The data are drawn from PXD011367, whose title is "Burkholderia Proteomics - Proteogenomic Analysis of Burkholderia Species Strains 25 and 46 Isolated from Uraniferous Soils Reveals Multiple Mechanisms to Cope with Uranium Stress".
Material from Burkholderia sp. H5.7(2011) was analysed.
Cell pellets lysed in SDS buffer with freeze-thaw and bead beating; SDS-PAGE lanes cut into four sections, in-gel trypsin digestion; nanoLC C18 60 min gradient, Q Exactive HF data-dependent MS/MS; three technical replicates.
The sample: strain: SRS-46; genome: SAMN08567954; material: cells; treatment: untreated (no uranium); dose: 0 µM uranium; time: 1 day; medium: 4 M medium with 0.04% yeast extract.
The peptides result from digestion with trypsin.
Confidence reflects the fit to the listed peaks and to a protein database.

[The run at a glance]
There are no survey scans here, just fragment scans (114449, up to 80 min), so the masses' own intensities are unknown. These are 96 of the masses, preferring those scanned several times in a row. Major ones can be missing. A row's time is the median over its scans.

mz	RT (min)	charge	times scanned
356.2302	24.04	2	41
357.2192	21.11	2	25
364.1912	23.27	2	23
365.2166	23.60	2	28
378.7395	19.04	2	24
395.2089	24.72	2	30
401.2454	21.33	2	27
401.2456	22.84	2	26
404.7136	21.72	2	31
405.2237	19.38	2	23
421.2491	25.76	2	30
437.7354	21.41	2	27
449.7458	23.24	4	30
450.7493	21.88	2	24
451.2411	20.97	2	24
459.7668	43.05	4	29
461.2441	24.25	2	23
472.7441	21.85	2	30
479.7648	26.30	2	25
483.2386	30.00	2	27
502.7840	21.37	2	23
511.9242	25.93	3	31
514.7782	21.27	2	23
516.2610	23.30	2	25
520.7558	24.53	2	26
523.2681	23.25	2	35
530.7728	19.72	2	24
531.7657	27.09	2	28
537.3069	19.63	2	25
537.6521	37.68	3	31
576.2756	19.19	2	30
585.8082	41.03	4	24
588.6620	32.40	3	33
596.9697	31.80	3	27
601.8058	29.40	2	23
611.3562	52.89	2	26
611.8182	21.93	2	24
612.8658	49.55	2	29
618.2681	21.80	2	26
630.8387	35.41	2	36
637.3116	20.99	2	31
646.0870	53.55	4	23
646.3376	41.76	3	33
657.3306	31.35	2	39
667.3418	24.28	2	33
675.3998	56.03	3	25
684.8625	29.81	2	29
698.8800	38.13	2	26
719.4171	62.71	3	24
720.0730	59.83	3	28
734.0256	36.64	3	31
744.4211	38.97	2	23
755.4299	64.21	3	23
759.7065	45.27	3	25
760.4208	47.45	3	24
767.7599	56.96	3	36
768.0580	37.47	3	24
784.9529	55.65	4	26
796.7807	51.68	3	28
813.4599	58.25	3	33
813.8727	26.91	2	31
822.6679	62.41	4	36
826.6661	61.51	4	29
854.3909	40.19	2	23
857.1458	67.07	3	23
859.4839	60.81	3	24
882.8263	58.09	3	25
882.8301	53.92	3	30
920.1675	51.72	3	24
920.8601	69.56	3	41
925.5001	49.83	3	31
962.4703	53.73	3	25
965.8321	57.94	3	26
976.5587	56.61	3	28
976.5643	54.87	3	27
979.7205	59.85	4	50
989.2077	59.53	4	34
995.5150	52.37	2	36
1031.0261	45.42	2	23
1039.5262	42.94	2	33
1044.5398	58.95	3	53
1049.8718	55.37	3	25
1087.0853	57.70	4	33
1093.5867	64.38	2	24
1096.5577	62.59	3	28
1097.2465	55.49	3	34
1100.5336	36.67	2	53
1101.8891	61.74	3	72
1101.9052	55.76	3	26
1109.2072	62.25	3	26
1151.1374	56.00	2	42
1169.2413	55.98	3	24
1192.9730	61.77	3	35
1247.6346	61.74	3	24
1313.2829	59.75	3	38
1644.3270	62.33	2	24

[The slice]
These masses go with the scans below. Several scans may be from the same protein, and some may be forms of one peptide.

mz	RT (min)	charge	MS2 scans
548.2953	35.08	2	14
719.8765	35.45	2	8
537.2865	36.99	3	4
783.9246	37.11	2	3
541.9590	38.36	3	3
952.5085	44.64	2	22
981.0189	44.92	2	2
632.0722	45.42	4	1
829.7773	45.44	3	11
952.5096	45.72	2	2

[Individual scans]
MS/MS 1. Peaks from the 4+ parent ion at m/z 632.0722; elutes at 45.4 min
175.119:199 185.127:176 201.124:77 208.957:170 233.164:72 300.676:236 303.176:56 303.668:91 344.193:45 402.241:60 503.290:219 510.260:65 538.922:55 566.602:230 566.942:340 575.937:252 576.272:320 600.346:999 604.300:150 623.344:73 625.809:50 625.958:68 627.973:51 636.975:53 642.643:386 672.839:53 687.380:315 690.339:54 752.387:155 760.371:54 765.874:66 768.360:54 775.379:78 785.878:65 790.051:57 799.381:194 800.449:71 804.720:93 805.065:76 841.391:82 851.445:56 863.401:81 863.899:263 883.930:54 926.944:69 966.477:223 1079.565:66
Peptide: IAQDRLTYWQGVGAQLSPTVQR with a calcium ion in place of two protons (+37.947 Da) (unlocalised) (40%); else something else (60%)
Explained peaks:
175.119 199 y1+
185.127 176 b2+
201.124 77 internal LS
208.957 170 ?
233.164 72 ?
300.676 236 y5++
303.176 56 y2+
303.668 91 ?
344.193 45 y6++
402.241 60 y3+
503.290 219 y4+
510.260 65 ?
538.922 55 ?
566.602 230 ?
566.942 340 ?
575.937 252 ?
576.272 320 ?
600.346 999 y5+
604.300 150 ?
623.344 73 ?
625.809 50 ?
625.958 68 ?
627.973 51 ?
636.975 53 ?
642.643 386 ?
672.839 53 ?
687.380 315 y6+
690.339 54 ?
752.387 155 ?
760.371 54 ?
765.874 66 ?
768.360 54 ?
775.379 78 ?
785.878 65 ?
790.051 57 ?
799.381 194 b14++
800.449 71 y7+
804.720 93 y21+++
805.065 76 ?
841.391 82 ?
851.445 56 ?
863.401 81 b15++
863.899 263 ?
883.930 54 ?
926.944 69 ?
966.477 223 ?
1079.565 66 ?

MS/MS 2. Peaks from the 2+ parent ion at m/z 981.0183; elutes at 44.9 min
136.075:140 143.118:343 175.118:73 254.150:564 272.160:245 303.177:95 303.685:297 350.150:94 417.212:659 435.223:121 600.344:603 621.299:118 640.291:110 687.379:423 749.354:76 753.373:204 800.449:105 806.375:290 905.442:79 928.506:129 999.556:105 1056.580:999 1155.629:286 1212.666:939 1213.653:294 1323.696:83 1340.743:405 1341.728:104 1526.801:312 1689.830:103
Peptide: [Carbamidomethyl]-LTYWQGVGAQLSPTVQR (75%); else something else (25%)
Explained peaks:
136.075 140 Imm-Y
143.118 343 a1+
175.118 73 y1+
254.150 564 b2-H2O+
272.160 245 b2+
303.177 95 y2+
303.685 297 ?
350.150 94 internal YW
417.212 659 b3-H2O+
435.223 121 b3+
600.344 603 y5+
621.299 118 b4+
640.291 110 ?
687.379 423 y6+
749.354 76 b5+
753.373 204 ?
800.449 105 y7+
806.375 290 b6+
905.442 79 b7+
928.506 129 y8+
999.556 105 y9+
1056.580 999 y10+
1155.629 286 y11+
1212.666 939 y12+
1213.653 294 ?
1323.696 83 y13-NH3+
1340.743 405 y13+
1341.728 104 ?
1526.801 312 y14+
1689.830 103 ?

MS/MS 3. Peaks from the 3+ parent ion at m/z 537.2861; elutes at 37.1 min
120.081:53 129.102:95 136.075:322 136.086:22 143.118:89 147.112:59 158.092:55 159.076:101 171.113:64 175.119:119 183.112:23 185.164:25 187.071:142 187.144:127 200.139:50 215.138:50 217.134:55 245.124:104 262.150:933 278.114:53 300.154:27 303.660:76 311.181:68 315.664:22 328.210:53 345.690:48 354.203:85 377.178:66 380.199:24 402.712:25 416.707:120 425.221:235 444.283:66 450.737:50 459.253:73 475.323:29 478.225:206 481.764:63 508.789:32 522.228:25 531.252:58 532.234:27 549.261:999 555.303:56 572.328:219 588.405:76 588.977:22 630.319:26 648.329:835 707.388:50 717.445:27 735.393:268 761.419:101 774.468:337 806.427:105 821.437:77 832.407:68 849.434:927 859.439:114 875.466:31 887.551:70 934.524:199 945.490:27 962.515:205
Peptide: K[Carbamyl]RPFYNIVATDSR (80%); else [Carbamyl]-KRPFYNIVATDSR (10%)
Localization is not certain.
Explained peaks for the first candidate:
120.081 53 Imm-F
129.102 95 ?
136.075 322 Imm-Y
136.086 22 ?
143.118 89 internal VA-CO
147.112 59 ?
158.092 55 y1-NH3+
159.076 101 ?
171.113 64 internal VA
175.119 119 y1+
183.112 23 ?
185.164 25 ?
187.071 142 ?
187.144 127 ?
200.139 50 ?
215.138 50 ?
217.134 55 ?
245.124 104 y2-NH3+
262.150 933 y2+
278.114 53 internal YN
300.154 27 ?
303.660 76 ?
311.181 68 b2-NH3+
315.664 22 y6-H2O++
328.210 53 b2+
345.690 48 ?
354.203 85 ?
377.178 66 y3+
380.199 24 ?
402.712 25 ?
416.707 120 b6-NH3++
425.221 235 b6++
444.283 66 ?
450.737 50 ?
459.253 73 ?
475.323 29 ?
478.225 206 y4+
481.764 63 b7++
508.789 32 ?
522.228 25 ?
531.252 58 y5-H2O+
532.234 27 y5-NH3+
549.261 999 y5+
555.303 56 b4-NH3+
572.328 219 b4+
588.405 76 ?
588.977 22 ?
630.319 26 y6-H2O+
648.329 835 y6+
707.388 50 ?
717.445 27 ?
735.393 268 b5+
761.419 101 y7+
774.468 337 ?
806.427 105 ?
821.437 77 a6+
832.407 68 b6-NH3+
849.434 927 b6+
859.439 114 ?
875.466 31 ?
887.551 70 ?
934.524 199 a7+
945.490 27 b7-NH3+
962.515 205 b7+

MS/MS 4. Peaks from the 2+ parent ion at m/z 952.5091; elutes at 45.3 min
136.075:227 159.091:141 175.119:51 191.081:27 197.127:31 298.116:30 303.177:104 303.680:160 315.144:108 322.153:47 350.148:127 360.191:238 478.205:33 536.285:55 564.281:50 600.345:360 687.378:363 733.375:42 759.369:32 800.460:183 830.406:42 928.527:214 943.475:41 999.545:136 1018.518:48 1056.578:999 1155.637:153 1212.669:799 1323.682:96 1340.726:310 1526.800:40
Peptide: LTYWQGVGAQLSPTVQR (99%)
Explained peaks:
136.075 227 Imm-Y
159.091 141 Imm-W
175.119 51 y1+
191.081 27 ?
197.127 31 b2-H2O+
298.116 30 ?
303.177 104 y2+
303.680 160 ?
315.144 108 internal WQ
322.153 47 internal YW-CO
350.148 127 internal YW
360.191 238 b3-H2O+
478.205 33 internal YWQ
536.285 55 a4+
564.281 50 b4+
600.345 360 y5+
687.378 363 y6+
733.375 42 ?
759.369 32 ?
800.460 183 y7+
830.406 42 ?
928.527 214 y8+
943.475 41 ?
999.545 136 ?
1018.518 48 ?
1056.578 999 y10+
1155.637 153 y11+
1212.669 799 y12+
1323.682 96 ?
1340.726 310 y13+
1526.800 40 y14+

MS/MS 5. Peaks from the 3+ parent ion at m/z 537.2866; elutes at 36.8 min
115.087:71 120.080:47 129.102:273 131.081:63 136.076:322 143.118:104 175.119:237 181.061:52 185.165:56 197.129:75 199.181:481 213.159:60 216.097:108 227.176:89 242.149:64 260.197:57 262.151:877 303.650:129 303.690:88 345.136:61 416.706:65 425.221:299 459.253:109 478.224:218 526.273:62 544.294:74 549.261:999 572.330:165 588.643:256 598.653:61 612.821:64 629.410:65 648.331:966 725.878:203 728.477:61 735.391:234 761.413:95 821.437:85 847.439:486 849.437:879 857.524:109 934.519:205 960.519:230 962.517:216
Peptide: K[Carbamyl]RPFYNIVATDSR (85%); else something else (15%)
Explained peaks:
115.087 71 ?
120.080 47 Imm-F
129.102 273 ?
131.081 63 ?
136.076 322 Imm-Y
143.118 104 ?
175.119 237 y1+
181.061 52 ?
185.165 56 internal IV-CO
197.129 75 ?
199.181 481 ?
213.159 60 internal IV
216.097 108 ?
227.176 89 ?
242.149 64 ?
260.197 57 ?
262.151 877 y2+
303.650 129 ?
303.690 88 ?
345.136 61 ?
416.706 65 b6-NH3++
425.221 299 b6++
459.253 109 ?
478.224 218 y4+
526.273 62 ?
544.294 74 ?
549.261 999 y5+
572.330 165 b4+
588.643 256 ?
598.653 61 ?
612.821 64 ?
629.410 65 ?
648.331 966 y6+
725.878 203 ?
728.477 61 ?
735.391 234 b5+
761.413 95 y7+
821.437 85 a6+
847.439 486 ?
849.437 879 b6+
857.524 109 ?
934.519 205 a7+
960.519 230 ?
962.517 216 b7+

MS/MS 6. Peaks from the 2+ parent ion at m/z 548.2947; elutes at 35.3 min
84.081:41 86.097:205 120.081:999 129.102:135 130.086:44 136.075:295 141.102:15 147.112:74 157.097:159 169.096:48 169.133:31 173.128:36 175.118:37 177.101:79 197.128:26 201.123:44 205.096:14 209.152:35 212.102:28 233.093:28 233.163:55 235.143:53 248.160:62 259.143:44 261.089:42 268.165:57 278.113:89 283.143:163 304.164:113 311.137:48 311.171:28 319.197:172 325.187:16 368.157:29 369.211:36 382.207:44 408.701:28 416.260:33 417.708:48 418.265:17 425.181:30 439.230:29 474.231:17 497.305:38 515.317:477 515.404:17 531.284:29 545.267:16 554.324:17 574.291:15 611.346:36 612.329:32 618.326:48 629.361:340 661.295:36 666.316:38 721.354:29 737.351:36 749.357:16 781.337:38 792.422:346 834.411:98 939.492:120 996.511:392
Peptide: VGFYNPVATK (99%)
Explained peaks:
84.081 41 Imm-K-NH3
86.097 205 ?
120.081 999 Imm-F
129.102 135 a2+
130.086 44 y1-NH3+
136.075 295 Imm-Y
141.102 15 ?
147.112 74 y1+
157.097 159 b2+
169.096 48 ?
169.133 31 internal PV-CO
173.128 36 ?
175.118 37 ?
177.101 79 internal GF-CO
197.128 26 internal PV
201.123 44 ?
205.096 14 internal GF
209.152 35 ?
212.102 28 internal NP
233.093 28 ?
233.163 55 ?
235.143 53 ?
248.160 62 y2+
259.143 44 ?
261.089 42 ?
268.165 57 internal PVA
278.113 89 internal YN
283.143 163 internal FY-CO
304.164 113 b3+
311.137 48 internal FY
311.171 28 internal NPV
319.197 172 y3+
325.187 16 ?
368.157 29 internal GFY
369.211 36 internal PVAT
382.207 44 internal NPVA
408.701 28 ?
416.260 33 ?
417.708 48 ?
418.265 17 y4+
425.181 30 internal FYN
439.230 29 ?
474.231 17 internal YNPV
497.305 38 y5-H2O+
515.317 477 y5+
515.404 17 ?
531.284 29 ?
545.267 16 ?
554.324 17 ?
574.291 15 ?
611.346 36 y6-H2O+
612.329 32 y6-NH3+
618.326 48 ?
629.361 340 y6+
661.295 36 b6-NH3+
666.316 38 ?
721.354 29 ?
737.351 36 ?
749.357 16 ?
781.337 38 ?
792.422 346 y7+
834.411 98 ?
939.492 120 y8+
996.511 392 y9+

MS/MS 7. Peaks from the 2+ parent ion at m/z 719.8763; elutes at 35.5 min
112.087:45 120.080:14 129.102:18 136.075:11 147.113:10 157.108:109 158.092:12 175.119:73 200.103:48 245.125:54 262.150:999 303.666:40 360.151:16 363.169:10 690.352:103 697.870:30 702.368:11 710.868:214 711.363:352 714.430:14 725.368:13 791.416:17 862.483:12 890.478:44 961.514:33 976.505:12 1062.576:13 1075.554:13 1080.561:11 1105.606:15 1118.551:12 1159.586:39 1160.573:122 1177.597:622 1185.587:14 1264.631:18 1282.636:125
Against scan 5, this peptide measures about 171.10 Da lighter. Shared peaks include that scan's y1+ and y2+. Shifted by that mass: scan 5's b7+ to 791.416 (b6+ here).
Peptide: RPFYNIVATDSR (99%)
Explained peaks:
112.087 45 Imm-R-NH3
120.080 14 Imm-F
129.102 18 ?
136.075 11 Imm-Y
147.113 10 ?
157.108 109 y1-H2O+
158.092 12 y1-NH3+
175.119 73 y1+
200.103 48 ?
245.125 54 y2-NH3+
262.150 999 y2+
303.666 40 ?
360.151 16 y3-NH3+
363.169 10 ?
690.352 103 ?
697.870 30 ?
702.368 11 ?
710.868 214 parent-H2O++
711.363 352 parent-NH3++
714.430 14 ?
725.368 13 ?
791.416 17 b6+
862.483 12 ?
890.478 44 b7+
961.514 33 b8+
976.505 12 ?
1062.576 13 b9+
1075.554 13 ?
1080.561 11 ?
1105.606 15 ?
1118.551 12 ?
1159.586 39 b10-H2O+
1160.573 122 b10-NH3+
1177.597 622 b10+
1185.587 14 y10+
1264.631 18 b11+
1282.636 125 y11+

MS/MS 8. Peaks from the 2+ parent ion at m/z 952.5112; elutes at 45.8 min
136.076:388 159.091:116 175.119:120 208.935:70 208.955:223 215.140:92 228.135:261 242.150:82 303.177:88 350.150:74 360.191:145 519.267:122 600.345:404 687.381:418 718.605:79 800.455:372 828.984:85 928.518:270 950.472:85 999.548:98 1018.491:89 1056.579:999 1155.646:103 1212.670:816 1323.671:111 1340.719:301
Same precursor as scan 4 and at about the same time. Shared peaks include scan 4's y5+, y6+, y7+, y8+, y10+, y11+, y12+ and y13+.
Peptide: LTYWQGVGAQLSPTVQR (99%)
Explained peaks:
136.076 388 Imm-Y
159.091 116 Imm-W
175.119 120 y1+
208.935 70 ?
208.955 223 ?
215.140 92 b2+
228.135 261 internal VQ
242.150 82 internal QL
303.177 88 y2+
350.150 74 internal YW
360.191 145 b3-H2O+
519.267 122 ?
600.345 404 y5+
687.381 418 y6+
718.605 79 ?
800.455 372 y7+
828.984 85 ?
928.518 270 y8+
950.472 85 ?
999.548 98 y9+
1018.491 89 ?
1056.579 999 y10+
1155.646 103 y11+
1212.670 816 y12+
1323.671 111 ?
1340.719 301 y13+

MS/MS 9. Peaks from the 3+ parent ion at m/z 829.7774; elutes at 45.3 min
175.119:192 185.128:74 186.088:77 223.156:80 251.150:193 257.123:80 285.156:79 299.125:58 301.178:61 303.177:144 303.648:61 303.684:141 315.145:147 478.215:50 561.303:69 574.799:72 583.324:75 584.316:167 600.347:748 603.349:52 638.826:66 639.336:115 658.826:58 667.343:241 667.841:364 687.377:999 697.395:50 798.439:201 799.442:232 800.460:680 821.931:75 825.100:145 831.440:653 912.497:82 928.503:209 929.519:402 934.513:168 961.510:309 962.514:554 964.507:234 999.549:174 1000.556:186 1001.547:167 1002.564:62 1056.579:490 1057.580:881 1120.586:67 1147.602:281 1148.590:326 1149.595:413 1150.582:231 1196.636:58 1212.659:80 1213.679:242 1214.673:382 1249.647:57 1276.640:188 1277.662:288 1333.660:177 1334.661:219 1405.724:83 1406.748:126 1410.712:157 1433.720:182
Relative to scan 8, this peptide measures about 583.30 Da heavier. Recurring here: scan 8's y2+, y5+, y6+, y7+, y8+, y9+, y10+ and y12+. Moved by the same mass: scan 8's b2+ to 798.439 (b7+ here).
Peptide: IAQDRLTYWQGVGAQLSPTVQR (99%)
Explained peaks:
175.119 192 y1+
185.128 74 b2+
186.088 77 ?
223.156 80 ?
251.150 193 ?
257.123 80 internal GAQ
285.156 79 internal QGV
299.125 58 ?
301.178 61 ?
303.177 144 y2+
303.648 61 ?
303.684 141 ?
315.145 147 ?
478.215 50 ?
561.303 69 ?
574.799 72 ?
583.324 75 y5-NH3+
584.316 167 b5+
600.347 748 y5+
603.349 52 ?
638.826 66 ?
639.336 115 ?
658.826 58 ?
667.343 241 ?
667.841 364 ?
687.377 999 y6+
697.395 50 b6+
798.439 201 b7+
799.442 232 ?
800.460 680 y7+
821.931 75 ?
825.100 145 ?
831.440 653 ?
912.497 82 ?
928.503 209 y8+
929.519 402 ?
934.513 168 ?
961.510 309 b8+
962.514 554 ?
964.507 234 ?
999.549 174 y9+
1000.556 186 y9+ 13C
1001.547 167 ?
1002.564 62 ?
1056.579 490 y10+
1057.580 881 ?
1120.586 67 ?
1147.602 281 b9+
1148.590 326 b21-NH3++
1149.595 413 ?
1150.582 231 ?
1196.636 58 ?
1212.659 80 y12+
1213.679 242 ?
1214.673 382 ?
1249.647 57 ?
1276.640 188 ?
1277.662 288 ?
1333.660 177 ?
1334.661 219 ?
1405.724 83 ?
1406.748 126 ?
1410.712 157 ?
1433.720 182 ?

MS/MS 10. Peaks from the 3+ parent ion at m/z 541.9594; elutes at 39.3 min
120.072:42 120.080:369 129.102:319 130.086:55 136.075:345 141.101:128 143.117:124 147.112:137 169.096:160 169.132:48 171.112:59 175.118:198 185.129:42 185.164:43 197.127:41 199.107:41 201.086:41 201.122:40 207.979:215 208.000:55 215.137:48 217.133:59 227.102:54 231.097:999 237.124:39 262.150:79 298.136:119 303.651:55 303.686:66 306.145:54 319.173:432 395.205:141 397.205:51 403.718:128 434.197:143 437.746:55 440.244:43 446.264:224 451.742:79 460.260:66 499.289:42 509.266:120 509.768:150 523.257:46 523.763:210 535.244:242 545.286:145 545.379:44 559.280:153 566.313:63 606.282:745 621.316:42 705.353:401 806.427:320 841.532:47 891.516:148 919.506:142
Peptide: KRPFYNIVATD[Carbamidomethyl]SR (60%); else something else (40%)
Explained peaks:
120.072 42 ?
120.080 369 Imm-F
129.102 319 ?
130.086 55 ?
136.075 345 Imm-Y
141.101 128 ?
143.117 124 internal VA-CO
147.112 137 ?
169.096 160 ?
169.132 48 ?
171.112 59 internal VA
175.118 198 y1+
185.129 42 ?
185.164 43 ?
197.127 41 ?
199.107 41 ?
201.086 41 ?
201.122 40 ?
207.979 215 ?
208.000 55 ?
215.137 48 ?
217.133 59 ?
227.102 54 ?
231.097 999 ?
237.124 39 ?
262.150 79 y2+
298.136 119 ?
303.651 55 ?
303.686 66 ?
306.145 54 ?
319.173 432 ?
395.205 141 b6-NH3++
397.205 51 ?
403.718 128 b6++
434.197 143 y3+
437.746 55 ?
440.244 43 ?
446.264 224 ?
451.742 79 b7-NH3++
460.260 66 b7++
499.289 42 ?
509.266 120 ?
509.768 150 ?
523.257 46 ?
523.763 210 ?
535.244 242 y4+
545.286 145 ?
545.379 44 ?
559.280 153 ?
566.313 63 ?
606.282 745 y5+
621.316 42 ?
705.353 401 y6+
806.427 320 b6+
841.532 47 ?
891.516 148 a7+
919.506 142 b7+

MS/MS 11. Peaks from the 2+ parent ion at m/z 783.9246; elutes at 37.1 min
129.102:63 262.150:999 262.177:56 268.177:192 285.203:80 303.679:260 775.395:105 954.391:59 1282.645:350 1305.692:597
Compared with scan 7, this peptide measures about 128.10 Da heavier. Shared peaks include that scan's y2+ and y11+. Moved by the same mass: scan 7's b10+ to 1305.692 (b11+ here).
Peptide: KRPFYNIVATDSR (60%); else something else (40%)
Explained peaks:
129.102 63 ?
262.150 999 y2+
262.177 56 ?
268.177 192 b2-NH3+
285.203 80 b2+
303.679 260 ?
775.395 105 parent-NH3++
954.391 59 ?
1282.645 350 y11+
1305.692 597 b11+

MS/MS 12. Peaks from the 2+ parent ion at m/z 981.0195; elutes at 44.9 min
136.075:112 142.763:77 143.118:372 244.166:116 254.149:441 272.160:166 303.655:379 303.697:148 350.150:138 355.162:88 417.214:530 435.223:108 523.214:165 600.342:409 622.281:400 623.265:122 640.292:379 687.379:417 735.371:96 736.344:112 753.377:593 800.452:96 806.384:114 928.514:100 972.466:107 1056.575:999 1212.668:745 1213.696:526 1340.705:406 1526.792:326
Compared with scan 8, this peptide measures about 57.02 Da heavier. Recurring here: that scan's y5+, y6+, y7+, y8+, y10+, y12+ and y13+. Shifted by that mass: scan 8's b2+ to 272.160.
Peptide: [Carbamidomethyl]-LTYWQGVGAQLSPTVQR (70%); else something else (30%)
Explained peaks:
136.075 112 Imm-Y
142.763 77 ?
143.118 372 a1+
244.166 116 a2+
254.149 441 b2-H2O+
272.160 166 b2+
303.655 379 ?
303.697 148 ?
350.150 138 internal YW
355.162 88 ?
417.214 530 b3-H2O+
435.223 108 b3+
523.214 165 ?
600.342 409 y5+
622.281 400 ?
623.265 122 ?
640.292 379 ?
687.379 417 y6+
735.371 96 ?
736.344 112 ?
753.377 593 ?
800.452 96 y7+
806.384 114 b6+
928.514 100 y8+
972.466 107 ?
1056.575 999 y10+
1212.668 745 y12+
1213.696 526 ?
1340.705 406 y13+
1526.792 326 y14+

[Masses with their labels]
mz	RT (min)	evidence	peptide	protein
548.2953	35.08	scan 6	VGFYNPVATK	rpsP
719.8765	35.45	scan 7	RPFYNIVATDSR	rpsP
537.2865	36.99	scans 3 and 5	K[Carbamyl]RPFYNIVATDSR	rpsP
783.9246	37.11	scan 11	KRPFYNIVATDSR (uncertain)	rpsP, if the peptide is right
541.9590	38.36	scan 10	KRPFYNIVATD[Carbamidomethyl]SR (uncertain)	rpsP, if the peptide is right
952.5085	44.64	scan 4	LTYWQGVGAQLSPTVQR	rpsP
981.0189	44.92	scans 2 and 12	[Carbamidomethyl]-LTYWQGVGAQLSPTVQR (uncertain)	rpsP, if the peptide is right
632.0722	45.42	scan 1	IAQDRLTYWQGVGAQLSPTVQR with a calcium ion in place of two protons (+37.947 Da); the site is not settled (only a guess)	rpsP, if the peptide is right
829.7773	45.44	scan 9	IAQDRLTYWQGVGAQLSPTVQR	rpsP
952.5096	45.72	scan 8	LTYWQGVGAQLSPTVQR	rpsP

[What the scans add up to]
- Scans 3, 4, 5, 6, 7, 8 and 9: 5 peptides of Small ribosomal subunit protein bS16 (rpsP, A0A081VCE0, Burkholderia cepacia). These scans cover residues 13-25, 36-45 and 51-72 of its 84 residues. Scans 1, 2, 10, 11 and 12 may belong here too.